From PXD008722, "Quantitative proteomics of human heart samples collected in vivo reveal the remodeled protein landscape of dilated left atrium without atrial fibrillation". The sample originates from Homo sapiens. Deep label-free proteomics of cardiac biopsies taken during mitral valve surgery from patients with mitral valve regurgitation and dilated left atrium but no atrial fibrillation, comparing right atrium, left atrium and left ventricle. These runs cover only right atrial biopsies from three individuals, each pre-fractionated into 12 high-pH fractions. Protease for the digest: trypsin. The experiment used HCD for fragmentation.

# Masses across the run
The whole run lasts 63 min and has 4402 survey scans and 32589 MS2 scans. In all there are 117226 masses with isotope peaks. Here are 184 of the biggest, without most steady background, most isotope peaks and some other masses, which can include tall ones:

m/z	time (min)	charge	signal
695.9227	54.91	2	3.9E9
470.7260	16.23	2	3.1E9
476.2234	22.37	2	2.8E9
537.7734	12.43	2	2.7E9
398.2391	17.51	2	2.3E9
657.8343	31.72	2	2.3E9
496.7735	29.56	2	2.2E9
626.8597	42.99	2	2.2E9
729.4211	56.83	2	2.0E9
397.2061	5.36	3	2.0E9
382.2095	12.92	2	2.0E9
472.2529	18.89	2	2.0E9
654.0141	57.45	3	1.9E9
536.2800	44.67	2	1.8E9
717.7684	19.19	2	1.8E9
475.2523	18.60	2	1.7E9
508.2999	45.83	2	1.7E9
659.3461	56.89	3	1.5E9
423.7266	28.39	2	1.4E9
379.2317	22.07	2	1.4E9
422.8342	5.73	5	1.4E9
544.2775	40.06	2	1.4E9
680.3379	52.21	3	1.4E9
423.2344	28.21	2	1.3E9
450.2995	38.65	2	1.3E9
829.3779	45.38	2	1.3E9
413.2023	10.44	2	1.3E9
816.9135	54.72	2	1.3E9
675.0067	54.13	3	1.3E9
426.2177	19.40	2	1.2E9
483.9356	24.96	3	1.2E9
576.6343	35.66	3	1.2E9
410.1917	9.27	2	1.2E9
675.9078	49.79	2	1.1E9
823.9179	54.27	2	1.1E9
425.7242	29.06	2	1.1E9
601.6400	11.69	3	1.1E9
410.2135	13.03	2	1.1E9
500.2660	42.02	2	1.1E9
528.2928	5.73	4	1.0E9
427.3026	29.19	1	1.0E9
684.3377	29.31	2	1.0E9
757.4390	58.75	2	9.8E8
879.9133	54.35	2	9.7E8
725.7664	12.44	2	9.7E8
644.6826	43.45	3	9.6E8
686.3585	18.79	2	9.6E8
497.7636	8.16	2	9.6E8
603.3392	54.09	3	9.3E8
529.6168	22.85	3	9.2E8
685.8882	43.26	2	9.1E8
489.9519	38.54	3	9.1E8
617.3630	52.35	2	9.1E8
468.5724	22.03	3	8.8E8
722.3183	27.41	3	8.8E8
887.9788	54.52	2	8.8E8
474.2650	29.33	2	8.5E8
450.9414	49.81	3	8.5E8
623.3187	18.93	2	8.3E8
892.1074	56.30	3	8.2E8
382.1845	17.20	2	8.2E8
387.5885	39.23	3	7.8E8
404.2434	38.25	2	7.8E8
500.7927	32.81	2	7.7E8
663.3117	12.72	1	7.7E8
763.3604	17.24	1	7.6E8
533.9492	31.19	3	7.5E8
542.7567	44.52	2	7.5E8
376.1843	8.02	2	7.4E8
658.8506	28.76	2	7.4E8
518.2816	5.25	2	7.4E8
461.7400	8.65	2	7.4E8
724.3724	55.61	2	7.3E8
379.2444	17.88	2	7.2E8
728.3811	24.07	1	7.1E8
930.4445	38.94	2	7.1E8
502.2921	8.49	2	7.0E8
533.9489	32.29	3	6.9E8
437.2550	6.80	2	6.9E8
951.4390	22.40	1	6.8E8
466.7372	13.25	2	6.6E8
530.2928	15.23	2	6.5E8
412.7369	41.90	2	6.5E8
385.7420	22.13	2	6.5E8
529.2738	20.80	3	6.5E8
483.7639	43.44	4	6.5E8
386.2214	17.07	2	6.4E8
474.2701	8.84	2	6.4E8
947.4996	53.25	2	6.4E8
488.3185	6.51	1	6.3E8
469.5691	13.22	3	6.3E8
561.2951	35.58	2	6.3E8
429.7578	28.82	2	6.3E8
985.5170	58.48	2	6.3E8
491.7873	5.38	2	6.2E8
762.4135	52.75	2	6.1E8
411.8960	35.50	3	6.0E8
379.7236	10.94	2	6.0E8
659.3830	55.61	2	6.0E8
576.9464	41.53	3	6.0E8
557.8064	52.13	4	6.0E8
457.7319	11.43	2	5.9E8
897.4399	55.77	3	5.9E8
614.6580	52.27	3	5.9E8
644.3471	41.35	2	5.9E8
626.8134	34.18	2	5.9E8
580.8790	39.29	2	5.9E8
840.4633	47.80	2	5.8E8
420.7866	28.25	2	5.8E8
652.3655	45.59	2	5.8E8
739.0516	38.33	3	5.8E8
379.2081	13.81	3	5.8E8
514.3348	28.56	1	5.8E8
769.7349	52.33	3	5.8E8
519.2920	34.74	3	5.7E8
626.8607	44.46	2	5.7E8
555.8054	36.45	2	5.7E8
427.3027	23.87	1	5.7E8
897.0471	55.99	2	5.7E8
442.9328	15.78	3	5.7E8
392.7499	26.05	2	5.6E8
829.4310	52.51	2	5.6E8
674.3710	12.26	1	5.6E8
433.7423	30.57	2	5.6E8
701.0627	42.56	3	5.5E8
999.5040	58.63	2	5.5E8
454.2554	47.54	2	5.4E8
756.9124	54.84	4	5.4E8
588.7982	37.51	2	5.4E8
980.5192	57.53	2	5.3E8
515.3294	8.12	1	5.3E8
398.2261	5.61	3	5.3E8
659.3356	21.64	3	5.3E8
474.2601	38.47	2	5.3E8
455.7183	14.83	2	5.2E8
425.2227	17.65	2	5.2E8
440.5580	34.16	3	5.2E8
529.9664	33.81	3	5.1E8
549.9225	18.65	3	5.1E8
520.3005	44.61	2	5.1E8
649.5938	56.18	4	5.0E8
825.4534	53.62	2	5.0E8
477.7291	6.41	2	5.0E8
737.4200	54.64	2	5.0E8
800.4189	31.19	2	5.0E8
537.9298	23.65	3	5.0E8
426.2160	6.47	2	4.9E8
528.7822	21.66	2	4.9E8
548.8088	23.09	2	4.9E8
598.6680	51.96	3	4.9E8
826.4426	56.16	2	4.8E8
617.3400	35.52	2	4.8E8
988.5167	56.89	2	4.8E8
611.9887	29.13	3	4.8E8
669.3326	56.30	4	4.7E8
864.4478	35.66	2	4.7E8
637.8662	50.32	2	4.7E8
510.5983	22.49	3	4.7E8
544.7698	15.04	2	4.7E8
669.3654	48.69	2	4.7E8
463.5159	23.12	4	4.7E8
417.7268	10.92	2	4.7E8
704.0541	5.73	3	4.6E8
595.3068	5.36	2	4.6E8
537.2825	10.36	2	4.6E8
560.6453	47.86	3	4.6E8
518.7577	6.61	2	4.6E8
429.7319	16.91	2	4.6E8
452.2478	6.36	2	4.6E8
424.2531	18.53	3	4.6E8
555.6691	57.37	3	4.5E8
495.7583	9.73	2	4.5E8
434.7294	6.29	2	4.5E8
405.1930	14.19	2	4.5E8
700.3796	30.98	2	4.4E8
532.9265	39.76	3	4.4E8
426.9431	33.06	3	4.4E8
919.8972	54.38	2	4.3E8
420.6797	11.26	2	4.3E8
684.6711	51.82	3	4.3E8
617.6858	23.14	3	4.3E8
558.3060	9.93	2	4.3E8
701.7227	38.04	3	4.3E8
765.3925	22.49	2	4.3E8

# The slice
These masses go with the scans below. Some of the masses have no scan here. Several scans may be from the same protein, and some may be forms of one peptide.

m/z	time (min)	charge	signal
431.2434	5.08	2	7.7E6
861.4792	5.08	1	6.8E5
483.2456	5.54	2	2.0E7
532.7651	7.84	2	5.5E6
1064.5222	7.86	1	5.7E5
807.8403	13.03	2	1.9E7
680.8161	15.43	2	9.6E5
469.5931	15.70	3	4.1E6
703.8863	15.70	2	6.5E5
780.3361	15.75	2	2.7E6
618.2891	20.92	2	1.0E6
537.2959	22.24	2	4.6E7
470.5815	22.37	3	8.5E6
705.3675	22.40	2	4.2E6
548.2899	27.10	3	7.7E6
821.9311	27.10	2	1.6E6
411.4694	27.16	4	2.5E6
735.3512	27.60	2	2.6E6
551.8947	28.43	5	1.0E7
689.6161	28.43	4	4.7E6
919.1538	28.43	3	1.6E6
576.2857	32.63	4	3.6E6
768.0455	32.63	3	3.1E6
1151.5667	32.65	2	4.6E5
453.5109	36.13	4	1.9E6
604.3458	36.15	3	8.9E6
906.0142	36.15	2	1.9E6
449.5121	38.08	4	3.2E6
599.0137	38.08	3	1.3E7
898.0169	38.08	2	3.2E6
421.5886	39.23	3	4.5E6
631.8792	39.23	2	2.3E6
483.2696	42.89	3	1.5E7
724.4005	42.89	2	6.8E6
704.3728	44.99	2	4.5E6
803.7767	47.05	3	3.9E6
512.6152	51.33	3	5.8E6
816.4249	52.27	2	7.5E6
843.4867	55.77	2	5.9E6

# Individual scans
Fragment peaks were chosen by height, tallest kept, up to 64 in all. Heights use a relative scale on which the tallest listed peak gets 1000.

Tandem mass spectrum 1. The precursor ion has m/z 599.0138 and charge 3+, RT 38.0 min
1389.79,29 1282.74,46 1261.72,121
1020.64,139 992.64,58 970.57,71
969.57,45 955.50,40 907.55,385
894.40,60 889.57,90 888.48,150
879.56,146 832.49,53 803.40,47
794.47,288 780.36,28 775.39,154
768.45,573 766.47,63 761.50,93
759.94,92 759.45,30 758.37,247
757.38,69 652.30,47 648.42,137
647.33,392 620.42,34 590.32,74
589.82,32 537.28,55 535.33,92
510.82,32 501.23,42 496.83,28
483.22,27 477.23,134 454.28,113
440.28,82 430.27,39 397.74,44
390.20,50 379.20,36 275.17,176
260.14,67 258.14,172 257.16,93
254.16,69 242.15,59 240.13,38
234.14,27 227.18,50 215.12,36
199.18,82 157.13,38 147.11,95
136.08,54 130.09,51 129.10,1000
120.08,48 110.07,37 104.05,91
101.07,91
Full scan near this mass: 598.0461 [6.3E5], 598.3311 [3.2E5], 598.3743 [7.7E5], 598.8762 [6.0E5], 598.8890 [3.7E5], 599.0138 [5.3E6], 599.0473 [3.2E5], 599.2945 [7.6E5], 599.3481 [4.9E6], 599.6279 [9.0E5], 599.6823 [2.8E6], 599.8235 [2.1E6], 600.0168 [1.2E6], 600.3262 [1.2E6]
Putative IDs:
1) MKPRPIAILQGLSDQK (99%)
Source protein: Titin (TTN, Q8WZ42)
Peak annotations: 147.11 y1; 275.17 y2; 390.20 y3; 477.23 y4; 590.32 y5; 647.33 y6; 775.39 y7; 888.48 y8; 1282.74 y12; 768.45 y14(2+); 832.49 y15(2+); 260.14 b2; 794.47 b7; 397.74 b7(2+); 907.55 b8; 454.28 b8(2+); 1020.64 b9; 510.82 b9(2+); 129.10 y1-H2O; 130.09 y1-NH3; 257.16 y2-H2O; 258.14 y2-NH3; 757.38 y7-H2O; 758.37 y7-NH3; 379.20 y7-H2O(2+); 759.45 y14-H2O(2+); 759.94 y14-NH3(2+); 766.47 a7; 879.56 a8; 992.64 a9; 199.18 internal-IL-CO; 227.18 internal-IL; 242.15 internal-LQ; 254.16 internal-PR; 535.33 internal-PRPIA; 648.42 internal-PRPIAI; 101.07 Imm-Q; 104.05 Imm-M

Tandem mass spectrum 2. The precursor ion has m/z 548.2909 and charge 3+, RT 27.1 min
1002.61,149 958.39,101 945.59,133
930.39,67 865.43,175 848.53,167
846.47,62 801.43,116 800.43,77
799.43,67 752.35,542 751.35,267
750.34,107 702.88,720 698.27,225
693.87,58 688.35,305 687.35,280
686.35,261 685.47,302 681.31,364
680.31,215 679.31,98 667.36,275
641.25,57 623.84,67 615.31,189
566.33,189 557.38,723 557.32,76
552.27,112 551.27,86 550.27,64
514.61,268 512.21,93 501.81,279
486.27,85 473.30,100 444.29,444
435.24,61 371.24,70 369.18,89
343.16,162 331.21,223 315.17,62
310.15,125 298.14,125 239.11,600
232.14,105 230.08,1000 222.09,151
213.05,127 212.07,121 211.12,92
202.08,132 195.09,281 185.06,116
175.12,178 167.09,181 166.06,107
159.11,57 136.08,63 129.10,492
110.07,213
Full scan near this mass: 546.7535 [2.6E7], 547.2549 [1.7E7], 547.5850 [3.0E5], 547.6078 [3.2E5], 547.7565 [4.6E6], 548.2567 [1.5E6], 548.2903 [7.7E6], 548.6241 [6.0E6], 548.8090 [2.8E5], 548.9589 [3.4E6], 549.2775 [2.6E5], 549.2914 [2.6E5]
Putative IDs:
1) THASDEGPYKLIVGR (99%)
Source protein: Titin (TTN, Q8WZ42)
Peak annotations: 175.12 y1; 232.14 y2; 331.21 y3; 444.29 y4; 557.38 y5; 685.47 y6; 848.53 y7; 945.59 y8; 473.30 y8(2+); 1002.61 y9; 501.81 y9(2+); 566.33 y10(2+); 623.84 y11(2+); 667.36 y12(2+); 702.88 y13(2+); 514.61 y14(3+); 239.11 b2; 310.15 b3; 512.21 b5; 641.25 b6; 698.27 b7; 958.39 b9; 557.32 y10-H2O(2+); 693.87 y13-H2O(2+); 211.12 a2; 930.39 a9; 110.07 Imm-H; 136.08 Imm-Y
Likely interfering peptide: DNLAEDIM(+15.99)R (2+), giving 230.08 b2; 343.16 b3; 435.24 y3; 550.27 y4; 679.31 y5; 750.34 y6

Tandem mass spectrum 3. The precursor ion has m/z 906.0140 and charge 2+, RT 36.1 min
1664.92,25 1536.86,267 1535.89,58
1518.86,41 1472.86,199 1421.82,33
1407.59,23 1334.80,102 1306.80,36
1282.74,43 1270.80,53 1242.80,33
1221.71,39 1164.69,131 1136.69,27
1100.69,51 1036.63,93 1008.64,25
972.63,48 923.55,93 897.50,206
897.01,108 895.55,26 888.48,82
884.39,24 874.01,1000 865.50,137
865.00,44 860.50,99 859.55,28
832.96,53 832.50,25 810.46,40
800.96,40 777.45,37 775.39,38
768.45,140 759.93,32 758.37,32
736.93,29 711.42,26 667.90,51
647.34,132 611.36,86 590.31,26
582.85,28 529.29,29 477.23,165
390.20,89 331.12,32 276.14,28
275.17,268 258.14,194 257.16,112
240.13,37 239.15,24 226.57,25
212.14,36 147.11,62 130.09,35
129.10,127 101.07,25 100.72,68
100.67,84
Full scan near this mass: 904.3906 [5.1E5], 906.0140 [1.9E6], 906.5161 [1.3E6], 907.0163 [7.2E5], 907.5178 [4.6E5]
Against scan 1, the neutral mass is about 15.99 Da heavier. Recurring here: scan 1's y4, y5, y6, y7, y8, y12, y14(2+) and y15(2+). Shifted by that mass: scan 1's b2 to 276.14, b7 to 810.46, b8 to 923.55, b9 to 1036.63.
Putative IDs:
1) M(+15.99)KPRPIAILQGLSDQK (99%)
Source protein: Titin (TTN, Q8WZ42)
Peak annotations: 147.11 y1; 275.17 y2; 390.20 y3; 477.23 y4; 590.31 y5; 647.34 y6; 775.39 y7; 888.48 y8; 1282.74 y12; 1535.89 y14; 768.45 y14(2+); 832.50 y15(2+); 276.14 b2; 529.29 b4; 810.46 b7; 923.55 b8; 1036.63 b9; 1164.69 b10; 582.85 b10(2+); 1221.71 b11; 611.36 b11(2+); 1334.80 b12; 667.90 b12(2+); 1421.82 b13; 711.42 b13(2+); 1536.86 b14; 1664.92 b15; 832.96 b15(2+); 129.10 y1-H2O; 130.09 y1-NH3; 257.16 y2-H2O; 258.14 y2-NH3; 758.37 y7-NH3; 212.14 b2-CH4SO; 859.55 b8-CH4SO; 972.63 b9-CH4SO; 1100.69 b10-CH4SO; 1270.80 b12-CH4SO; 1472.86 b14-CH4SO; 1518.86 b14-H2O; 759.93 b14-H2O(2+); 895.55 a8; 1008.64 a9; 1136.69 a10; 1306.80 a12; 874.01 p-CH4SO(2+); 897.01 p-H2O(2+); 897.50 p-NH3(2+); 331.12 internal-SDQ; 101.07 Imm-Q

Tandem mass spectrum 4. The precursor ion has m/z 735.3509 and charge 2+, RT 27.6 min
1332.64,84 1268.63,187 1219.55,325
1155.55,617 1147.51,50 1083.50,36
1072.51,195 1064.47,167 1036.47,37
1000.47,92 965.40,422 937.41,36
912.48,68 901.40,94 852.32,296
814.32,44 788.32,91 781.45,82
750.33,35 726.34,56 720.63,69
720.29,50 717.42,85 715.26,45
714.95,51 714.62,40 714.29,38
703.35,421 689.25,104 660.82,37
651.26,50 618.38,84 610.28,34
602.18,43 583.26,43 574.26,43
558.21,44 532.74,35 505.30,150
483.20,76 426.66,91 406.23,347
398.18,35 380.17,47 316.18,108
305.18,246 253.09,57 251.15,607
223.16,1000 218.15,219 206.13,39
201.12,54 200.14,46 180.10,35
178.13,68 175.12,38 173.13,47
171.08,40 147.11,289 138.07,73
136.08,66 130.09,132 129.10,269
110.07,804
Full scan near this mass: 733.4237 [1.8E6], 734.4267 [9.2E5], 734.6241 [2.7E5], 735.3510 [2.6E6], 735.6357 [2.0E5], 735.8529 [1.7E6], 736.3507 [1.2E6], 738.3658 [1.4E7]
Putative IDs:
1) HIM(+15.99)C(+57.02)MYLVTSAK (99%)
Source protein: Titin (TTN, Q8WZ42)
Peak annotations: 147.11 y1; 218.15 y2; 305.18 y3; 406.23 y4; 505.30 y5; 618.38 y6; 781.45 y7; 912.48 y8; 1072.51 y9; 1219.55 y10; 610.28 y10(2+); 1332.64 y11; 251.15 b2; 398.18 b3; 558.21 b4; 689.25 b5; 852.32 b6; 426.66 b6(2+); 965.40 b7; 483.20 b7(2+); 1064.47 b8; 532.74 b8(2+); 583.26 b9(2+); 129.10 y1-H2O; 130.09 y1-NH3; 200.14 y2-H2O; 201.12 y2-NH3; 1155.55 y10-CH4SO; 1268.63 y11-CH4SO; 380.17 b3-H2O; 788.32 b6-CH4SO; 901.40 b7-CH4SO; 1000.47 b8-CH4SO; 1147.51 b9-H2O; 574.26 b9-H2O(2+); 223.16 a2; 937.41 a7; 1036.47 a8; 703.35 p-CH4SO(2+); 726.34 p-H2O(2+); 602.18 internal-M(+15.99)C(+57.02)MY; 110.07 Imm-H; 136.08 Imm-Y

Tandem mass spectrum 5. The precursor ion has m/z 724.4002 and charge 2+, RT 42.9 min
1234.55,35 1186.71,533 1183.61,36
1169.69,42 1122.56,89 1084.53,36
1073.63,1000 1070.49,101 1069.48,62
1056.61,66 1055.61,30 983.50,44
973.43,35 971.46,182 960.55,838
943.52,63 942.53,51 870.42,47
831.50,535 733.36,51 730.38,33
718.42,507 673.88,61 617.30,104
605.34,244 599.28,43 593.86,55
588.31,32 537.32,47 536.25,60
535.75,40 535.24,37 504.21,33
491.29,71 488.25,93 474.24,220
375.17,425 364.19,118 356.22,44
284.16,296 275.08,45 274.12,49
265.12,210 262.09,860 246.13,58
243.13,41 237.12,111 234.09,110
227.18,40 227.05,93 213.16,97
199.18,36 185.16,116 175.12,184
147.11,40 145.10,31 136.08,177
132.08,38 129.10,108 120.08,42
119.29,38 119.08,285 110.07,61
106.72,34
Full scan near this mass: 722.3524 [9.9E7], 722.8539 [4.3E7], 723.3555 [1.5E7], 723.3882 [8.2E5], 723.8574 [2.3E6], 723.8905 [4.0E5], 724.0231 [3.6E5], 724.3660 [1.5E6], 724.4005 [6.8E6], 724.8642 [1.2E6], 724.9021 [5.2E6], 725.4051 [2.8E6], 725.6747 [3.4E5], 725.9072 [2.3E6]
Putative IDs:
1) TC(+57.02)ILEILNSTKR (99%)
Source protein: Titin (TTN, Q8WZ42)
Peak annotations: 175.12 y1; 491.29 y4; 605.34 y5; 718.42 y6; 831.50 y7; 960.55 y8; 1073.63 y9; 537.32 y9(2+); 1186.71 y10; 593.86 y10(2+); 673.88 y11(2+); 262.09 b2; 375.17 b3; 488.25 b4; 617.30 b5; 730.38 b6; 588.31 y5-NH3; 942.53 y8-H2O; 943.52 y8-NH3; 1055.61 y9-H2O; 1056.61 y9-NH3; 1169.69 y10-NH3; 599.28 b5-H2O; 234.09 a2; 199.18 internal-IL-CO; 227.18 internal-IL; 243.13 internal-LE; 246.13 internal-C(+57.02)I-CO; 274.12 internal-C(+57.02)I; 356.22 internal-ILE

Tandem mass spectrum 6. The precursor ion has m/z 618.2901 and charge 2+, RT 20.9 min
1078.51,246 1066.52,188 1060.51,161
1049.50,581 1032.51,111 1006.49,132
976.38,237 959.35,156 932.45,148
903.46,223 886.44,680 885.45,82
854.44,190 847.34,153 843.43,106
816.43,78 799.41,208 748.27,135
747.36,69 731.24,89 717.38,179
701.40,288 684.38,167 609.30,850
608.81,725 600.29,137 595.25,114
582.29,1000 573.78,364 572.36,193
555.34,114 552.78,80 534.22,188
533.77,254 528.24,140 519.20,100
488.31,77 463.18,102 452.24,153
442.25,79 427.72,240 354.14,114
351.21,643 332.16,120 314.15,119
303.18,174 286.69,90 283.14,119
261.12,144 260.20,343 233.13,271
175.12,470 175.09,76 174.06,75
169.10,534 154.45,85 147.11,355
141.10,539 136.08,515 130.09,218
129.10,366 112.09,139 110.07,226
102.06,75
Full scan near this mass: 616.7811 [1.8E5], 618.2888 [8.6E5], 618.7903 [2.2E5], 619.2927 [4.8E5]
Putative IDs:
1) W(+31.99)YHNDVELK (75%)
Source protein: Titin (TTN, Q8WZ42), if the peptide is right
Peak annotations: 147.11 y1; 260.20 y2; 488.31 y4; 717.38 y6; 854.44 y7; 427.72 y7(2+); 519.20 b3; 748.27 b5; 847.34 b6; 976.38 b7; 129.10 y1-H2O; 130.09 y1-NH3; 731.24 b5-NH3; 959.35 b7-NH3; 354.14 a2; 102.06 Imm-E; 110.07 Imm-H; 136.08 Imm-Y

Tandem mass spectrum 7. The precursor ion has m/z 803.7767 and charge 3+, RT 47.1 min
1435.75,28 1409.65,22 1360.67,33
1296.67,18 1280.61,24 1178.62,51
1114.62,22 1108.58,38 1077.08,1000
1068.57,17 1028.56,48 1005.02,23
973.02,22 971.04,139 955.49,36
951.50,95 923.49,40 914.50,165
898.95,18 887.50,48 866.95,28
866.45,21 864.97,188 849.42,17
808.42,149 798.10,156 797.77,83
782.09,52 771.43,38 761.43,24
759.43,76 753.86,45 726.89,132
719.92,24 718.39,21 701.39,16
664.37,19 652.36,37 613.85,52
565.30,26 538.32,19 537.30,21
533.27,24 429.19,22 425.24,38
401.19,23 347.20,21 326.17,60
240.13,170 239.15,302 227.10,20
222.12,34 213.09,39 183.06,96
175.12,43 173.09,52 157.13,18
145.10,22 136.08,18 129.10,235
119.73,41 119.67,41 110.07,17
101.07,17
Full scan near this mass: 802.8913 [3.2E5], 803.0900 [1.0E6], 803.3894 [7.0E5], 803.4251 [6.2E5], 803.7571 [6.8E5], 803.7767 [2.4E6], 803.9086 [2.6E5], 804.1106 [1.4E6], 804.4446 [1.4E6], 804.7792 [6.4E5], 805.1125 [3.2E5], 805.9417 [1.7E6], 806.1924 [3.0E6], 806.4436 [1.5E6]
Putative IDs:
1) QKPDIVLYPEPVRVLEGETAR (99%)
Source protein: Titin (TTN, Q8WZ42)
Peak annotations: 175.12 y1; 347.20 y3; 533.27 y5; 613.85 y11(2+); 726.89 y13(2+); 808.42 y14(2+); 864.97 y15(2+); 914.50 y16(2+); 971.04 y17(2+); 1028.56 y18(2+); 1077.08 y19(2+); 718.39 y19(3+); 1435.75 y13-NH3; 1068.57 y19-NH3(2+); 239.15 b2-H2O; 240.13 b2-NH3; 565.30 b5-NH3; 664.37 b6-NH3; 101.07 a1; 797.77 p-H2O(3+); 798.10 p-NH3(3+); 145.10 internal-TA-CO; 173.09 internal-TA; 213.09 internal-PD; 227.10 internal-PE; 326.17 internal-PDI; 425.24 internal-PDIV; 538.32 internal-PDIVL; 701.39 internal-PDIVLY; 136.08 Imm-Y

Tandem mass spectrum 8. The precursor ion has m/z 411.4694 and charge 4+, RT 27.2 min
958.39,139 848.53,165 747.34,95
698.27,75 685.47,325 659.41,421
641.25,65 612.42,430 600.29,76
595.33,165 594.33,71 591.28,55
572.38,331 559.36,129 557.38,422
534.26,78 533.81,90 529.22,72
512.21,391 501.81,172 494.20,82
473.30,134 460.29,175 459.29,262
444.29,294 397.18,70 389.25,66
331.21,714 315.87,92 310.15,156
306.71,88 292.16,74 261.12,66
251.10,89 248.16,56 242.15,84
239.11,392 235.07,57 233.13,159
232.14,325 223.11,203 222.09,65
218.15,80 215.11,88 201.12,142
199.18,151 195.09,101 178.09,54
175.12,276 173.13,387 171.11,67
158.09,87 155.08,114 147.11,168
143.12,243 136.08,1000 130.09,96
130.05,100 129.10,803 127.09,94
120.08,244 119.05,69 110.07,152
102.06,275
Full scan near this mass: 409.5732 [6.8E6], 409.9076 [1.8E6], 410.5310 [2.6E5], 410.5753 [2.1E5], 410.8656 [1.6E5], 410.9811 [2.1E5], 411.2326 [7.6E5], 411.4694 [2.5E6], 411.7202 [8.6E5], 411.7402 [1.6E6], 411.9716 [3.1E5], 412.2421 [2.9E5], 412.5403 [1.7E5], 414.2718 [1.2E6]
Same neutral mass as scan 2, in a different charge state and at about the same time. The peaks in common include that scan's y2, y3, y4, y5, y6, y7, y8(2+) and y9(2+).
Putative IDs:
1) THASDEGPYKLIVGR (99%)
Source protein: Titin (TTN, Q8WZ42)
Peak annotations: 175.12 y1; 232.14 y2; 331.21 y3; 444.29 y4; 557.38 y5; 685.47 y6; 848.53 y7; 473.30 y8(2+); 315.87 y8(3+); 501.81 y9(2+); 239.11 b2; 310.15 b3; 397.18 b4; 512.21 b5; 641.25 b6; 698.27 b7; 958.39 b9; 600.29 b11(2+); 158.09 y1-NH3; 215.11 y2-NH3; 494.20 b5-H2O; 591.28 b11-H2O(2+); 127.09 internal-GP-CO; 155.08 internal-GP; 233.13 internal-PY-CO; 261.12 internal-PY; 292.16 internal-YK; 102.06 Imm-E; 110.07 Imm-H; 136.08 Imm-Y

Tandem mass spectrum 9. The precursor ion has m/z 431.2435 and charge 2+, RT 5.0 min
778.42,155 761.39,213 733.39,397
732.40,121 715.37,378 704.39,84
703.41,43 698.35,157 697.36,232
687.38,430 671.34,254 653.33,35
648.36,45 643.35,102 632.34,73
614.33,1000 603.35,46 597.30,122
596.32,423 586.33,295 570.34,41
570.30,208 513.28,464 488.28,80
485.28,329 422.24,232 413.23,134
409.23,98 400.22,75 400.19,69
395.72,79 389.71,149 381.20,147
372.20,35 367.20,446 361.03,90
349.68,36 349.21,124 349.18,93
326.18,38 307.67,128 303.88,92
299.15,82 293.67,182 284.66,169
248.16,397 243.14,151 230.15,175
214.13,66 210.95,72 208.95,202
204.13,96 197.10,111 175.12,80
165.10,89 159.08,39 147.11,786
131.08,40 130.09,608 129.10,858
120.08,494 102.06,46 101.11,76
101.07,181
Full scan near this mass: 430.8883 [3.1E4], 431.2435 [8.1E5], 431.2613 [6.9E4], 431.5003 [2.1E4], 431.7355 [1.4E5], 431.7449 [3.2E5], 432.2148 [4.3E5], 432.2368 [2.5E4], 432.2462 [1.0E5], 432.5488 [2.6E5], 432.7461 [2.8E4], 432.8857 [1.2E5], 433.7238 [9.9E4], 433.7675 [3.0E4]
Putative IDs:
1) GREGITTK (99%)
Source protein: Titin (TTN, Q8WZ42)
Peak annotations: 147.11 y1; 248.16 y2; 349.21 y3; 648.36 y6; 214.13 b2; 400.19 b4; 513.28 b5; 614.33 b6; 307.67 b6(2+); 715.37 b7; 129.10 y1-H2O; 130.09 y1-NH3; 230.15 y2-H2O; 197.10 b2-NH3; 596.32 b6-H2O; 597.30 b6-NH3; 299.15 b6-NH3(2+); 697.36 b7-H2O; 698.35 b7-NH3; 349.18 b7-H2O(2+); 372.20 a4; 485.28 a5; 586.33 a6; 687.38 a7; 422.24 p-H2O(2+); 101.11 Imm-K; 102.06 Imm-E

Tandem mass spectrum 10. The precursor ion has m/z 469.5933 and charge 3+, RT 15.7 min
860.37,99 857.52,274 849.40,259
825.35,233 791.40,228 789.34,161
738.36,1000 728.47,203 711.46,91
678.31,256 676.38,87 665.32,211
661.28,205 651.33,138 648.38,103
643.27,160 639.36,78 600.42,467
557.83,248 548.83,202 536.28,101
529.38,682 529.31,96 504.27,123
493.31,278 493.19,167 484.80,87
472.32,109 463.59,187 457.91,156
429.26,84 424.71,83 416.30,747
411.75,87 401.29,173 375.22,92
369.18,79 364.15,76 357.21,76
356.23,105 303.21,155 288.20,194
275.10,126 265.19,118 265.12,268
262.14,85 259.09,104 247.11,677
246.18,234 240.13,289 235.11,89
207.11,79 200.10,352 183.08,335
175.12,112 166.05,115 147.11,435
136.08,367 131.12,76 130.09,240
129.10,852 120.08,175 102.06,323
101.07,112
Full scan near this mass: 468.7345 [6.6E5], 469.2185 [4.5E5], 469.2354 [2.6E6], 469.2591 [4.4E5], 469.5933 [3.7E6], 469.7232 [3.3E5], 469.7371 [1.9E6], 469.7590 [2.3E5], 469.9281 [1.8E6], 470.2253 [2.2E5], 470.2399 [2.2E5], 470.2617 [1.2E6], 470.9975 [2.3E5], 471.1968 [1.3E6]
Putative IDs:
1) EYEKEQALIRK (99%)
Source protein: Titin (TTN, Q8WZ42)
Peak annotations: 147.11 y1; 303.21 y2; 416.30 y3; 529.38 y4; 265.19 y4(2+); 600.42 y5; 728.47 y6; 857.52 y7; 429.26 y7(2+); 493.31 y8(2+); 557.83 y9(2+); 639.36 y10(2+); 129.10 y1-H2O; 130.09 y1-NH3; 711.46 y6-NH3; 356.23 y6-NH3(2+); 484.80 y8-NH3(2+); 548.83 y9-H2O(2+); 275.10 b2-H2O; 661.28 b5-H2O; 789.34 b6-H2O; 860.37 b7-H2O; 102.06 a1; 265.12 a2; 463.59 p-H2O(3+); 200.10 internal-QA; 101.07 Imm-Q; 136.08 Imm-Y

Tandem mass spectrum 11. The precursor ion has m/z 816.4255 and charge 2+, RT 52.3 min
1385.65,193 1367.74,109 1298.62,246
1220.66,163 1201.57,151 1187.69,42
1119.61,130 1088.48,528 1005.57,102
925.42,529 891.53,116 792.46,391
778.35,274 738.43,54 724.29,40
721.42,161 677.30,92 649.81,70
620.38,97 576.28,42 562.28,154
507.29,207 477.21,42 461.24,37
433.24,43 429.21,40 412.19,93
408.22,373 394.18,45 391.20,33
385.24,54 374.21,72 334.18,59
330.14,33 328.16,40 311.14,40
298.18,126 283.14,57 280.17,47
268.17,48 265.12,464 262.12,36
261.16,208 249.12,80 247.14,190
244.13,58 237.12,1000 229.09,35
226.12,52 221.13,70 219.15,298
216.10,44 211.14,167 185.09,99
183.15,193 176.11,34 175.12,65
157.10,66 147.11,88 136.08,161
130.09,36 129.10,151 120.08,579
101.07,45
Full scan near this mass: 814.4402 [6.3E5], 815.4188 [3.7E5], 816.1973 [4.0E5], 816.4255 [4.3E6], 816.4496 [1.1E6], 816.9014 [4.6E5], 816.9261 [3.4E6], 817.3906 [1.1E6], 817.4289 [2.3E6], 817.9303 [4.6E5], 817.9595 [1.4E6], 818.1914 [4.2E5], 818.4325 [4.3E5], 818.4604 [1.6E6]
Putative IDs:
1) TYFTNNVATLVFNK (99%)
Source protein: Titin (TTN, Q8WZ42)
Peak annotations: 147.11 y1; 261.16 y2; 408.22 y3; 507.29 y4; 620.38 y5; 721.42 y6; 792.46 y7; 891.53 y8; 1005.57 y9; 1119.61 y10; 1220.66 y11; 1367.74 y12; 265.12 b2; 412.19 b3; 129.10 y1-H2O; 130.09 y1-NH3; 244.13 y2-NH3; 391.20 y3-NH3; 394.18 b3-H2O; 724.29 b6-NH3; 237.12 a2; 216.10 internal-TN; 219.15 internal-VF-CO; 221.13 internal-FT-CO; 229.09 internal-NN; 247.14 internal-VF; 249.12 internal-FT; 262.12 internal-FN; 283.14 internal-YF-CO; 311.14 internal-YF; 328.16 internal-NNV; 330.14 internal-TNN; 385.24 internal-VATL; 429.21 internal-TNNV; 477.21 internal-FTNN; 120.08 Imm-F; 136.08 Imm-Y

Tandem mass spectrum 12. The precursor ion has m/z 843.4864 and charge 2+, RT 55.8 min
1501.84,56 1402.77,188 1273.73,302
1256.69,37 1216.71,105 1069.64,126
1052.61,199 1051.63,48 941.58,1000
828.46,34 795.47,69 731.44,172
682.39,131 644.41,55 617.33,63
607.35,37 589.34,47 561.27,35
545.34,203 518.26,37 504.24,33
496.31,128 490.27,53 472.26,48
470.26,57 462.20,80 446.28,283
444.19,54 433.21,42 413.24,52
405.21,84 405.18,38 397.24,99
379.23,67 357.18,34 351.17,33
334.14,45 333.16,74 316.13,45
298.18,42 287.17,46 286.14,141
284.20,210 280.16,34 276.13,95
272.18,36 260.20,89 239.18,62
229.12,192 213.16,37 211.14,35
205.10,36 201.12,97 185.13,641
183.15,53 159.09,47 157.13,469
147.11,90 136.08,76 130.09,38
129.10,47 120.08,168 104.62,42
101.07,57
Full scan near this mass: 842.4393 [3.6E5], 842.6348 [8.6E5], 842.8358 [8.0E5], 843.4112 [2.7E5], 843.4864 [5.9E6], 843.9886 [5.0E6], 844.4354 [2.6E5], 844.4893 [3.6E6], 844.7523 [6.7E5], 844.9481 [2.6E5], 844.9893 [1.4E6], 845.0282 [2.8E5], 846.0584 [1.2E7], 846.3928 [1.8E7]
Putative IDs:
1) AIVEGFQPISVVWLK (99%)
Source protein: Titin (TTN, Q8WZ42)
Peak annotations: 147.11 y1; 260.20 y2; 446.28 y3; 545.34 y4; 644.41 y5; 731.44 y6; 941.58 y8; 1069.64 y9; 1216.71 y10; 1273.73 y11; 1402.77 y12; 1501.84 y13; 185.13 b2; 284.20 b3; 413.24 b4; 470.26 b5; 617.33 b6; 129.10 y1-H2O; 130.09 y1-NH3; 1051.63 y9-H2O; 1052.61 y9-NH3; 1256.69 y11-NH3; 157.13 a2; 589.34 a6; 183.15 internal-PI-CO; 201.12 internal-IS; 205.10 internal-GF; 211.14 internal-PI; 213.16 internal-IV; 229.12 internal-VE; 276.13 internal-FQ; 280.16 internal-PIS-H2O; 286.14 internal-VEG; 298.18 internal-PIS; 316.13 internal-EGF-H2O; 333.16 internal-GFQ; 334.14 internal-EGF; 397.24 internal-PISV; 433.21 internal-VEGF; 462.20 internal-EGFQ; 472.26 internal-SVVW; 496.31 internal-PISVV; 682.39 internal-PISVVW; 101.07 Imm-Q; 120.08 Imm-F; 159.09 Imm-W

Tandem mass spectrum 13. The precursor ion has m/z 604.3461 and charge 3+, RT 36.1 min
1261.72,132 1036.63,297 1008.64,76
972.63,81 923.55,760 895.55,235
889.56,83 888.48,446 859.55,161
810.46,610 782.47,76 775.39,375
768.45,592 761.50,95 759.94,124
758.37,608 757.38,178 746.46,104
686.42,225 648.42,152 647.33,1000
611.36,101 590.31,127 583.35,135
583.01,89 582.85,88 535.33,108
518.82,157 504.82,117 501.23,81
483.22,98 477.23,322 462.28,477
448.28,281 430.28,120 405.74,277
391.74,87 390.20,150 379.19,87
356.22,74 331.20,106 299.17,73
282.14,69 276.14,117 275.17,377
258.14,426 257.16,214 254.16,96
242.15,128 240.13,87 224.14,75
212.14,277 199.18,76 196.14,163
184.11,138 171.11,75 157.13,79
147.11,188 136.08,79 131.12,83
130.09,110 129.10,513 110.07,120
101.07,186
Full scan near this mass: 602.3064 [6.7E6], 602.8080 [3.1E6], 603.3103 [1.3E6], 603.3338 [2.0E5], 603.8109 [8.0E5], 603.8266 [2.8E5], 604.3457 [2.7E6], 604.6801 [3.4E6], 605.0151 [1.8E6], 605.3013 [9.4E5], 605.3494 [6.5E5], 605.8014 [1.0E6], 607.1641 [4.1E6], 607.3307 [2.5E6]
The same neutral mass as scan 3, in a different charge state and at about the same time. Recurring here: scan 3's y2, y3, y4, y5, y6, y7, y8 and y14(2+).
Putative IDs:
1) M(+15.99)KPRPIAILQGLSDQK (99%)
Source protein: Titin (TTN, Q8WZ42)
Peak annotations: 147.11 y1; 275.17 y2; 390.20 y3; 477.23 y4; 590.31 y5; 647.33 y6; 775.39 y7; 888.48 y8; 768.45 y14(2+); 276.14 b2; 810.46 b7; 405.74 b7(2+); 923.55 b8; 462.28 b8(2+); 1036.63 b9; 518.82 b9(2+); 582.85 b10(2+); 611.36 b11(2+); 129.10 y1-H2O; 130.09 y1-NH3; 257.16 y2-H2O; 258.14 y2-NH3; 757.38 y7-H2O; 758.37 y7-NH3; 379.19 y7-H2O(2+); 212.14 b2-CH4SO; 746.46 b7-CH4SO; 859.55 b8-CH4SO; 972.63 b9-CH4SO; 782.47 a7; 895.55 a8; 1008.64 a9; 583.01 p-CH4SO(3+); 171.11 internal-GL; 242.15 internal-LQ; 254.16 internal-PR; 299.17 internal-LQG; 535.33 internal-PRPIA; 648.42 internal-PRPIAI; 101.07 Imm-Q; 583.35 p-CH4SO(3+) iso1

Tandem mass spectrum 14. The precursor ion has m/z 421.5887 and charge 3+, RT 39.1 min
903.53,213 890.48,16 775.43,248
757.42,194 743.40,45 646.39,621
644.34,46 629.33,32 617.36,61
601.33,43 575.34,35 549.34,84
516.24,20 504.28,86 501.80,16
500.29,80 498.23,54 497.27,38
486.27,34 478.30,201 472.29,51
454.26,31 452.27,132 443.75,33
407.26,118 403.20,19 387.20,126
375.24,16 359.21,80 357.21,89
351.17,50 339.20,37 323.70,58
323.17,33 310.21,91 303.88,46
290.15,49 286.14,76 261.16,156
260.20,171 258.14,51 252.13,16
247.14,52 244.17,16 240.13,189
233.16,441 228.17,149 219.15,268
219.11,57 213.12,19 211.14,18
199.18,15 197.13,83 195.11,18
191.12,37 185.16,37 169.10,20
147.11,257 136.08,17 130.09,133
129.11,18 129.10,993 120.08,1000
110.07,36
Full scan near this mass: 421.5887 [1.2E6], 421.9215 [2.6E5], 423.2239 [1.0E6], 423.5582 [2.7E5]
Putative IDs:
1) LFVKEPAAFLK (99%)
Source protein: Titin (TTN, Q8WZ42)
Peak annotations: 147.11 y1; 260.20 y2; 407.26 y3; 478.30 y4; 549.34 y5; 646.39 y6; 323.70 y6(2+); 775.43 y7; 903.53 y8; 452.27 y8(2+); 501.80 y9(2+); 575.34 y10(2+); 261.16 b2; 617.36 b5; 129.10 y1-H2O; 130.09 y1-NH3; 757.42 y7-H2O; 443.75 y8-NH3(2+); 233.16 a2; 169.10 internal-PA; 191.12 internal-AF-CO; 219.11 internal-AF; 219.15 internal-FV-CO; 228.17 internal-VK; 240.13 internal-PAA; 247.14 internal-FV; 258.14 internal-KE; 290.15 internal-AAF; 339.20 internal-VKE-H2O; 357.21 internal-VKE; 375.24 internal-FVK; 387.20 internal-PAAF; 454.26 internal-VKEP; 500.29 internal-PAAFL; 504.28 internal-FVKE; 120.08 Imm-F

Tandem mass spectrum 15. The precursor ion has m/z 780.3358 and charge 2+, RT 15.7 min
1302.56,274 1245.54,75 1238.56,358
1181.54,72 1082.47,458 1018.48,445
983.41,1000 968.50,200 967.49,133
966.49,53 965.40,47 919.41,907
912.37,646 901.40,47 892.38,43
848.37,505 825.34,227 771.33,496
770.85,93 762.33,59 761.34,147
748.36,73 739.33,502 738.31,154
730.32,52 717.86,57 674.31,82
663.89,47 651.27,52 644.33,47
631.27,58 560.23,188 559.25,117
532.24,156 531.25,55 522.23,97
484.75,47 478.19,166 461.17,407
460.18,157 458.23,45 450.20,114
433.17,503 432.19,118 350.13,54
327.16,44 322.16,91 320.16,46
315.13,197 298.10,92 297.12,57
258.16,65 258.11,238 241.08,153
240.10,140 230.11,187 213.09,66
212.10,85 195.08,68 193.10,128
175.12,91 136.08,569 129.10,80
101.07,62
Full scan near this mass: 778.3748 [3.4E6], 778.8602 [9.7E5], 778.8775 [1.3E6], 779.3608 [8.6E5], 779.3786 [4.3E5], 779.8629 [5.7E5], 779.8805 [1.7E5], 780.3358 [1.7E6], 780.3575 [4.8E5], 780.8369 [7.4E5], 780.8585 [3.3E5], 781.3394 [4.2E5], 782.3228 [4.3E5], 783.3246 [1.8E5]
Putative IDs:
1) QEGYVASSSEAEM(+15.99)R (99%)
Source protein: Titin (TTN, Q8WZ42)
Peak annotations: 175.12 y1; 322.16 y2; 522.23 y4; 651.27 y5; 738.31 y6; 825.34 y7; 912.37 y8; 983.41 y9; 1082.47 y10; 1245.54 y11; 1302.56 y12; 258.11 b2; 315.13 b3; 478.19 b4; 258.16 y2-CH4SO; 458.23 y4-CH4SO; 674.31 y6-CH4SO; 761.34 y7-CH4SO; 848.37 y8-CH4SO; 919.41 y9-CH4SO; 965.40 y9-H2O; 1018.48 y10-CH4SO; 1181.54 y11-CH4SO; 1238.56 y12-CH4SO; 240.10 b2-H2O; 241.08 b2-NH3; 297.12 b3-H2O; 298.10 b3-NH3; 460.18 b4-H2O; 461.17 b4-NH3; 559.25 b5-H2O; 560.23 b5-NH3; 631.27 b6-NH3; 101.07 a1; 230.11 a2; 450.20 a4; 771.33 p-H2O(2+); 320.16 internal-GYV; 350.13 internal-EGY; 136.08 Imm-Y

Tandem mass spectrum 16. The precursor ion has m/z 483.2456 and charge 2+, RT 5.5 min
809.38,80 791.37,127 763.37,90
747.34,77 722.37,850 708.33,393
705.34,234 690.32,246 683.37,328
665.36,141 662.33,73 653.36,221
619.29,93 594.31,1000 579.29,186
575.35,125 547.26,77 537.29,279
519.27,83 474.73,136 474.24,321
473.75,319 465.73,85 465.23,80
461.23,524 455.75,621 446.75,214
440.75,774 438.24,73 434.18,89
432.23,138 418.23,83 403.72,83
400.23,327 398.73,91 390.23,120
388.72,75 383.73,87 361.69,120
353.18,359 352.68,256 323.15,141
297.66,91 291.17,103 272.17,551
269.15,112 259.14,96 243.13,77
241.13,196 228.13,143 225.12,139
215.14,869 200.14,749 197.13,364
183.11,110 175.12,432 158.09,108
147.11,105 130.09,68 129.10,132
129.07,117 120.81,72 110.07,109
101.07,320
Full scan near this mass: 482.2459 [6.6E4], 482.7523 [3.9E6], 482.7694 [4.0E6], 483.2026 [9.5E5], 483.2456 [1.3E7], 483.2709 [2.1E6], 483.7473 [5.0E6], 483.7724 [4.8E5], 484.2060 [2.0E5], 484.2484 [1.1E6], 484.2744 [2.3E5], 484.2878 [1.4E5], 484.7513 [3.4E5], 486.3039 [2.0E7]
Putative IDs:
1) TRETMATR (99%)
Source protein: Titin (TTN, Q8WZ42)
Peak annotations: 175.12 y1; 579.29 y5; 708.33 y6; 619.29 b5; 690.32 b6; 791.37 b7; 158.09 y1-NH3; 259.14 y2-NH3; 241.13 b2-NH3; 662.33 a6; 763.37 a7; 474.73 p-NH3(2+)

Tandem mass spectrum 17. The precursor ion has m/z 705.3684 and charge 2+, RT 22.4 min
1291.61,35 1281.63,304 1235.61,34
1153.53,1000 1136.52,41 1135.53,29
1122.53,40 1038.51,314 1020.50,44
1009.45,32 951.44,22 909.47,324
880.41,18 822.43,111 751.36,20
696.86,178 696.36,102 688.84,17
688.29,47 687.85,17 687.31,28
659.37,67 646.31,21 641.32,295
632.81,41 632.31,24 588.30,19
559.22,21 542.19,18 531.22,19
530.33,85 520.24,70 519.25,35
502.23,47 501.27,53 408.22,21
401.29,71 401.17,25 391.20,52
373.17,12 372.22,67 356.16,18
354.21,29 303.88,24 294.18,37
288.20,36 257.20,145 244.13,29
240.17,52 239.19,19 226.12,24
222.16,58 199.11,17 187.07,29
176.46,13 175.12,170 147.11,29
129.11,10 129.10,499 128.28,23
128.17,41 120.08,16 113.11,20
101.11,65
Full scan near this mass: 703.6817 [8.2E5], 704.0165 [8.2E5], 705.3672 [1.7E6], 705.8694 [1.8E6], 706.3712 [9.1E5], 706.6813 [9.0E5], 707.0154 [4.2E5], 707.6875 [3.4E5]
Putative IDs:
1) KKDESYEELLR (99%)
Source protein: Titin (TTN, Q8WZ42)
Peak annotations: 175.12 y1; 288.20 y2; 401.29 y3; 530.33 y4; 659.37 y5; 822.43 y6; 909.47 y7; 1038.51 y8; 1153.53 y9; 1281.63 y10; 641.32 y10(2+); 257.20 b2; 372.22 b3; 501.27 b4; 588.30 b5; 751.36 b6; 880.41 b7; 1009.45 b8; 1122.53 b9; 1235.61 b10; 1020.50 y8-H2O; 1135.53 y9-H2O; 1136.52 y9-NH3; 632.31 y10-H2O(2+); 632.81 y10-NH3(2+); 239.19 b2-H2O; 240.17 b2-NH3; 354.21 b3-H2O; 101.11 a1; 696.36 p-H2O(2+); 696.86 p-NH3(2+); 244.13 internal-KD; 373.17 internal-KDE

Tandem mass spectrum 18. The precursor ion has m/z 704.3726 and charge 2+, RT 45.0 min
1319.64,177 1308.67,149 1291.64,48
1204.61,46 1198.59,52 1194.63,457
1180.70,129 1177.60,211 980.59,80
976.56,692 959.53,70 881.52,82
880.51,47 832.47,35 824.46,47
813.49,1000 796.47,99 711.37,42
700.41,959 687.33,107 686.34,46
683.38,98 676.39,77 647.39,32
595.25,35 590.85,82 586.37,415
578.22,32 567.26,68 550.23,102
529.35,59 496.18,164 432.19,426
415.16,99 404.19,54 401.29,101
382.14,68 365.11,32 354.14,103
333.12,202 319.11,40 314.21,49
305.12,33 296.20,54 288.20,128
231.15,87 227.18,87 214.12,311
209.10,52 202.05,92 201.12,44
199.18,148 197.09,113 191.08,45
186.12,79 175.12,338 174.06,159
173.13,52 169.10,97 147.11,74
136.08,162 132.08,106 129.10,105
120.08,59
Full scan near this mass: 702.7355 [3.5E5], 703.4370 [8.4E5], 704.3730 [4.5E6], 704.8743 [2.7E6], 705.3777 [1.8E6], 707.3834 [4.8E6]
Putative IDs:
1) VNW(+31.99)YLNGQLIR (90%)
Source protein: Titin (TTN, Q8WZ42)
Peak annotations: 175.12 y1; 288.20 y2; 401.29 y3; 529.35 y4; 586.37 y5; 700.41 y6; 813.49 y7; 976.56 y8; 1194.63 y9; 1308.67 y10; 214.12 b2; 432.19 b3; 595.25 b4; 683.38 y6-NH3; 796.47 y7-NH3; 959.53 y8-NH3; 1177.60 y9-NH3; 1291.64 y10-NH3; 197.09 b2-NH3; 415.16 b3-NH3; 578.22 b4-NH3; 186.12 a2; 404.19 a3; 567.26 a4; 199.18 internal-LI-CO; 227.18 internal-LI; 305.12 internal-NW(+31.99)-CO; 333.12 internal-NW(+31.99); 354.14 internal-W(+31.99)Y-CO; 382.14 internal-W(+31.99)Y; 496.18 internal-NW(+31.99)Y; 136.08 Imm-Y

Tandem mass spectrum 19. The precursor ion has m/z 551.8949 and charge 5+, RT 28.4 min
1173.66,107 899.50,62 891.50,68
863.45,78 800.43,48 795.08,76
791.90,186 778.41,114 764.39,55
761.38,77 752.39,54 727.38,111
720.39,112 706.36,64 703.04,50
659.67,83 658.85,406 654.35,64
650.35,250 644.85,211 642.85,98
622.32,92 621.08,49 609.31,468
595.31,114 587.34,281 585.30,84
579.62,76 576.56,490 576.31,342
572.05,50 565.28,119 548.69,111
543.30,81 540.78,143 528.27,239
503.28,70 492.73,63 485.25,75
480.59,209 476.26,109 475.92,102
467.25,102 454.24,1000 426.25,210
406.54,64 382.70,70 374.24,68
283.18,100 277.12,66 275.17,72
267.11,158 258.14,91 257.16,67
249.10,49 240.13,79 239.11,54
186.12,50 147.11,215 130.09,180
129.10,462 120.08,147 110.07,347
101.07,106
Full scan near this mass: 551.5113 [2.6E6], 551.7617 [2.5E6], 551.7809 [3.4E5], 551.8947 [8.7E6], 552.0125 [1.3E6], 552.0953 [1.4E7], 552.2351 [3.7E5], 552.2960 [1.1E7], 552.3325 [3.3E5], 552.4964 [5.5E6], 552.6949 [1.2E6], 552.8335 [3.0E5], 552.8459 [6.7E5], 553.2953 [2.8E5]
Putative IDs:
1) RAPEPRPEFHVHEPGKLQFEVQK (99%)
Source protein: Titin (TTN, Q8WZ42)
Peak annotations: 147.11 y1; 275.17 y2; 374.24 y3; 503.28 y4; 650.35 y5; 778.41 y6; 891.50 y7; 1173.66 y10; 587.34 y10(2+); 720.39 y12(2+); 480.59 y12(3+); 454.24 b4; 467.25 b8(2+); 540.78 b9(2+); 609.31 b10(2+); 406.54 b10(3+); 658.85 b11(2+); 727.38 b12(2+); 485.25 b12(3+); 791.90 b13(2+); 528.27 b13(3+); 579.62 b15(3+); 622.32 b16(3+); 129.10 y1-H2O; 130.09 y1-NH3; 257.16 y2-H2O; 258.14 y2-NH3; 761.38 y6-NH3; 642.85 y11-H2O(2+); 426.25 a4; 186.12 internal-GK; 239.11 internal-HE-CO; 249.10 internal-HE-H2O; 267.11 internal-HE; 277.12 internal-EF; 283.18 internal-PGK; 764.39 internal-PRPEFH; 101.07 Imm-Q; 110.07 Imm-H; 120.08 Imm-F

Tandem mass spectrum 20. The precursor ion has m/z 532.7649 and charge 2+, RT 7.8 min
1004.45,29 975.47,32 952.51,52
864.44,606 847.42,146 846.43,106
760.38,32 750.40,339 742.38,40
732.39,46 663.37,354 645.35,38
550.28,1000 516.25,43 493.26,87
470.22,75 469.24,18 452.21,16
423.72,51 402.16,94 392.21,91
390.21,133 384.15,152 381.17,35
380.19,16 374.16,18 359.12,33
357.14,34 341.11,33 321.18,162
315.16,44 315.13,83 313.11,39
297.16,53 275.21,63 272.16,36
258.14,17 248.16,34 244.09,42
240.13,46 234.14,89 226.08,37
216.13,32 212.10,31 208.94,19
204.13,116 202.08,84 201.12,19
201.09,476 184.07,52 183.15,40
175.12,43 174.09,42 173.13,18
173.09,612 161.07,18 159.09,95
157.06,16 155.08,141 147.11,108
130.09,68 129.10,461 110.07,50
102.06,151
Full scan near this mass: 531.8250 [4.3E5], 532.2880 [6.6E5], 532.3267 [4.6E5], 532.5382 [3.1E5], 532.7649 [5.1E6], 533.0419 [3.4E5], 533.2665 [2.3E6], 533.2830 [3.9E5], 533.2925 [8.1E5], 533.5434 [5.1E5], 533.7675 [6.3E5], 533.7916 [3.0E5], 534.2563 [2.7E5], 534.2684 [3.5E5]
Putative IDs:
1) AENSIGTASSK (99%)
Source protein: Titin (TTN, Q8WZ42)
Peak annotations: 147.11 y1; 234.14 y2; 321.18 y3; 392.21 y4; 493.26 y5; 550.28 y6; 663.37 y7; 750.40 y8; 864.44 y9; 201.09 b2; 315.13 b3; 402.16 b4; 129.10 y1-H2O; 130.09 y1-NH3; 216.13 y2-H2O; 645.35 y7-H2O; 732.39 y8-H2O; 846.43 y9-H2O; 847.42 y9-NH3; 423.72 y9-H2O(2+); 975.47 y10-H2O; 384.15 b4-H2O; 173.09 a2; 374.16 a4; 173.13 internal-SI-CO; 174.09 internal-NS-CO; 184.07 internal-NS-H2O; 201.12 internal-SI; 202.08 internal-NS; 226.08 internal-EN-H2O; 240.13 internal-SIG-H2O; 244.09 internal-EN; 258.14 internal-SIG; 272.16 internal-IGT; 297.16 internal-NSI-H2O; 315.16 internal-NSI; 102.06 Imm-E

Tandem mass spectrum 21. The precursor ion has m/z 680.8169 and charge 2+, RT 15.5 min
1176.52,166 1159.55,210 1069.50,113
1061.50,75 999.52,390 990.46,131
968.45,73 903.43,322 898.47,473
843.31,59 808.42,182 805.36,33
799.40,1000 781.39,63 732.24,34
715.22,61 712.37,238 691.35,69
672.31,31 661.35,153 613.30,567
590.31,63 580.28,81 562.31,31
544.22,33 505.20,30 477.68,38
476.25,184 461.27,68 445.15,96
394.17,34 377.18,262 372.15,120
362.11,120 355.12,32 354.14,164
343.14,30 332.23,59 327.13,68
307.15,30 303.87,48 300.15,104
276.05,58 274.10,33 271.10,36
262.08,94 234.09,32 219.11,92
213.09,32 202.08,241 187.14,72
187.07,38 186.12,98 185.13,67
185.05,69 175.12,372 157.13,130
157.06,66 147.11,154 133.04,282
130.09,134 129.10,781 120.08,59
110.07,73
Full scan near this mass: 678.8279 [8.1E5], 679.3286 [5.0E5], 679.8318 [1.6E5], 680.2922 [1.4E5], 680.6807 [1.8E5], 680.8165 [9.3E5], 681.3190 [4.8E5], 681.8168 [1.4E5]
Putative IDs:
1) SNC(+57.02)TVSVHVSDR (99%)
Source protein: Titin (TTN, Q8WZ42)
Peak annotations: 175.12 y1; 377.18 y3; 476.25 y4; 613.30 y5; 712.37 y6; 799.40 y7; 898.47 y8; 999.52 y9; 1159.55 y10; 580.28 y10(2+); 202.08 b2; 362.11 b3; 781.39 y7-H2O; 185.05 b2-NH3; 445.15 b4-H2O; 544.22 b5-H2O; 672.31 p-NH3(2+); 234.09 internal-C(+57.02)T-CO; 262.08 internal-C(+57.02)T; 110.07 Imm-H; 133.04 Imm-C(cam)

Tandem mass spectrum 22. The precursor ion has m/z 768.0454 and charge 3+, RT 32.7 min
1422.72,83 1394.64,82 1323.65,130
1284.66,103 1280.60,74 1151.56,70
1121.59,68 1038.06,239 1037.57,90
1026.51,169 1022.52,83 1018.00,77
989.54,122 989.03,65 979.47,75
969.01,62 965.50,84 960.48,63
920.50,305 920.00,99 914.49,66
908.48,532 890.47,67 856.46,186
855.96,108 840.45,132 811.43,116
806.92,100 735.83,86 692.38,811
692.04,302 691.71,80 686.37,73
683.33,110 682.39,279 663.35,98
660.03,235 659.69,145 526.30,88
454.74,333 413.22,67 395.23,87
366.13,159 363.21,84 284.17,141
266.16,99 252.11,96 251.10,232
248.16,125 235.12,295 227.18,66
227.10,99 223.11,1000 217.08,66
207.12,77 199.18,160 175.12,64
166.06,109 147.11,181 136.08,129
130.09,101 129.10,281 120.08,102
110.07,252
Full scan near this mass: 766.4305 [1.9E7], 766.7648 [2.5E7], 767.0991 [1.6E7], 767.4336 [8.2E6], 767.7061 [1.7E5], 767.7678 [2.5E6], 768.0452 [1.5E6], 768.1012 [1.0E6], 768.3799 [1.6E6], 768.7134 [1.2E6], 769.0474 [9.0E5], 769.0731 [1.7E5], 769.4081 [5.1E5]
Putative IDs:
1) SYDTGEVKVTAENPEGVIEHK (99%)
Source protein: Titin (TTN, Q8WZ42)
Peak annotations: 147.11 y1; 284.17 y2; 413.22 y3; 526.30 y4; 682.39 y6; 811.43 y7; 908.48 y8; 454.74 y8(2+); 1022.52 y9; 1323.65 y12; 1422.72 y13; 969.01 y18(2+); 1026.51 y19(2+); 251.10 b2; 366.13 b3; 979.47 b9; 1151.56 b11; 1280.60 b12; 1394.64 b13; 129.10 y1-H2O; 130.09 y1-NH3; 266.16 y2-H2O; 890.47 y8-H2O; 960.48 y18-NH3(2+); 1018.00 y19-NH3(2+); 223.11 a2; 217.08 internal-DT; 227.10 internal-PE; 110.07 Imm-H; 136.08 Imm-Y

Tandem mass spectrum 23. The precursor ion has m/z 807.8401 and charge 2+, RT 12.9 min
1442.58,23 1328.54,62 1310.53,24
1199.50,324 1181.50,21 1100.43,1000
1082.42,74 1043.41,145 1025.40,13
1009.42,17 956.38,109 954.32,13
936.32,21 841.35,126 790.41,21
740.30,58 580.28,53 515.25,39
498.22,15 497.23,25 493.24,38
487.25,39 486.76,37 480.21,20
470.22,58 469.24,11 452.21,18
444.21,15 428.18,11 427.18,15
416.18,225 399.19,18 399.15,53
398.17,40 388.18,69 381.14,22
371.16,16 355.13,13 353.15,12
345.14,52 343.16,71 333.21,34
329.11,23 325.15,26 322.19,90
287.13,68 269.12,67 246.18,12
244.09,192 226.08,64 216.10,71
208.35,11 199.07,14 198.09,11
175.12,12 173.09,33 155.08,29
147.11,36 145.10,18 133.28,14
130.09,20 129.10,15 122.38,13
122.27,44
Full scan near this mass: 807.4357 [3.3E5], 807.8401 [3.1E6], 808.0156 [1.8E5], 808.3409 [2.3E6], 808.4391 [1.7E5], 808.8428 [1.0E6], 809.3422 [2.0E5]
Putative IDs:
1) ATNEVGSDTC(+57.02)SC(+57.02)SVK (99%)
Source protein: Titin (TTN, Q8WZ42)
Peak annotations: 147.11 y1; 246.18 y2; 333.21 y3; 493.24 y4; 580.28 y5; 740.30 y6; 841.35 y7; 956.38 y8; 1043.41 y9; 1100.43 y10; 1199.50 y11; 1328.54 y12; 1442.58 y13; 173.09 b2; 287.13 b3; 416.18 b4; 515.25 b5; 129.10 y1-H2O; 130.09 y1-NH3; 1025.40 y9-H2O; 1082.42 y10-H2O; 1181.50 y11-H2O; 1310.53 y12-H2O; 155.08 b2-H2O; 269.12 b3-H2O; 398.17 b4-H2O; 399.15 b4-NH3; 497.23 b5-H2O; 498.22 b5-NH3; 145.10 a2; 388.18 a4; 487.25 a5; 198.09 internal-TN-H2O; 216.10 internal-TN; 226.08 internal-NE-H2O; 244.09 internal-NE; 325.15 internal-NEV-H2O; 343.16 internal-NEV; 345.14 internal-TNE; 444.21 internal-TNEV

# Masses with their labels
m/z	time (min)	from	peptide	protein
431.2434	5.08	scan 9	GREGITTK	TTN
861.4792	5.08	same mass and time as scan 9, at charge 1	GREGITTK	TTN
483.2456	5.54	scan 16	TRETMATR	TTN
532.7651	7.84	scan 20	AENSIGTASSK	TTN
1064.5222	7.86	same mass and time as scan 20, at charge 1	AENSIGTASSK	TTN
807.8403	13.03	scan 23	ATNEVGSDTC(+57.02)SC(+57.02)SVK	TTN
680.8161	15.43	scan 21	SNC(+57.02)TVSVHVSDR	TTN
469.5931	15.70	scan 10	EYEKEQALIRK	TTN
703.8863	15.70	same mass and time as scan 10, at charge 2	EYEKEQALIRK	TTN
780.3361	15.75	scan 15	QEGYVASSSEAEM(+15.99)R	TTN
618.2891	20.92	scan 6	W(+31.99)YHNDVELK (uncertain)	TTN, if the peptide is right
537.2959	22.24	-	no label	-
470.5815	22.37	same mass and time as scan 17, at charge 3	KKDESYEELLR	TTN
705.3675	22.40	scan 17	KKDESYEELLR	TTN
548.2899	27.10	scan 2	THASDEGPYKLIVGR	TTN
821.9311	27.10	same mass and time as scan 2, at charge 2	THASDEGPYKLIVGR	TTN
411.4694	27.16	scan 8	THASDEGPYKLIVGR	TTN
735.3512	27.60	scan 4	HIM(+15.99)C(+57.02)MYLVTSAK	TTN
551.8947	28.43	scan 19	RAPEPRPEFHVHEPGKLQFEVQK	TTN
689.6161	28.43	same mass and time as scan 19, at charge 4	RAPEPRPEFHVHEPGKLQFEVQK	TTN
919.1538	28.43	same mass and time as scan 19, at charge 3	RAPEPRPEFHVHEPGKLQFEVQK	TTN
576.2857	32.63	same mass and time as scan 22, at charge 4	SYDTGEVKVTAENPEGVIEHK	TTN
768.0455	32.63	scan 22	SYDTGEVKVTAENPEGVIEHK	TTN
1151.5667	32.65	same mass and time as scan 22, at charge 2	SYDTGEVKVTAENPEGVIEHK	TTN
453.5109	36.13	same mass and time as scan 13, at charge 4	M(+15.99)KPRPIAILQGLSDQK	TTN
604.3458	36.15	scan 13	M(+15.99)KPRPIAILQGLSDQK	TTN
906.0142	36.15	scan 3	M(+15.99)KPRPIAILQGLSDQK	TTN
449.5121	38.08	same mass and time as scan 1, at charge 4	MKPRPIAILQGLSDQK	TTN
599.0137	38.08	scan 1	MKPRPIAILQGLSDQK	TTN
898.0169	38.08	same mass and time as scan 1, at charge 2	MKPRPIAILQGLSDQK	TTN
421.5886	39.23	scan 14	LFVKEPAAFLK	TTN
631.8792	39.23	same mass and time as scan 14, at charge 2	LFVKEPAAFLK	TTN
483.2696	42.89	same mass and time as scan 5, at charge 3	TC(+57.02)ILEILNSTKR	TTN
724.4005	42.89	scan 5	TC(+57.02)ILEILNSTKR	TTN
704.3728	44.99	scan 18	VNW(+31.99)YLNGQLIR	TTN
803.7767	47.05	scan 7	QKPDIVLYPEPVRVLEGETAR	TTN
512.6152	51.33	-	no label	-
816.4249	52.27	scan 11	TYFTNNVATLVFNK	TTN
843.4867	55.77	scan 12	AIVEGFQPISVVWLK	TTN

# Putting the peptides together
- Scans 1, 2, 3, 4, 5, 7, 8, 9, 10, 11, 12, 13, 14, 15, 16, 17, 18, 19, 20, 21, 22 and 23: 19 peptides of Titin (TTN, Q8WZ42). These scans cover residues 347-360, 629-636, 675-682, 1217-1227, 1839-1859, 1872-1882, 1904-1924, 1941-1963, 2022-2032, 2351-2366, 2507-2521, 4121-4132, 6907-6917, 6967-6978, 7054-7067, 7080-7090, 7459-7473, 7499-7513 and 7653-7664 of its 34350 residues. Scan 6 may belong here too.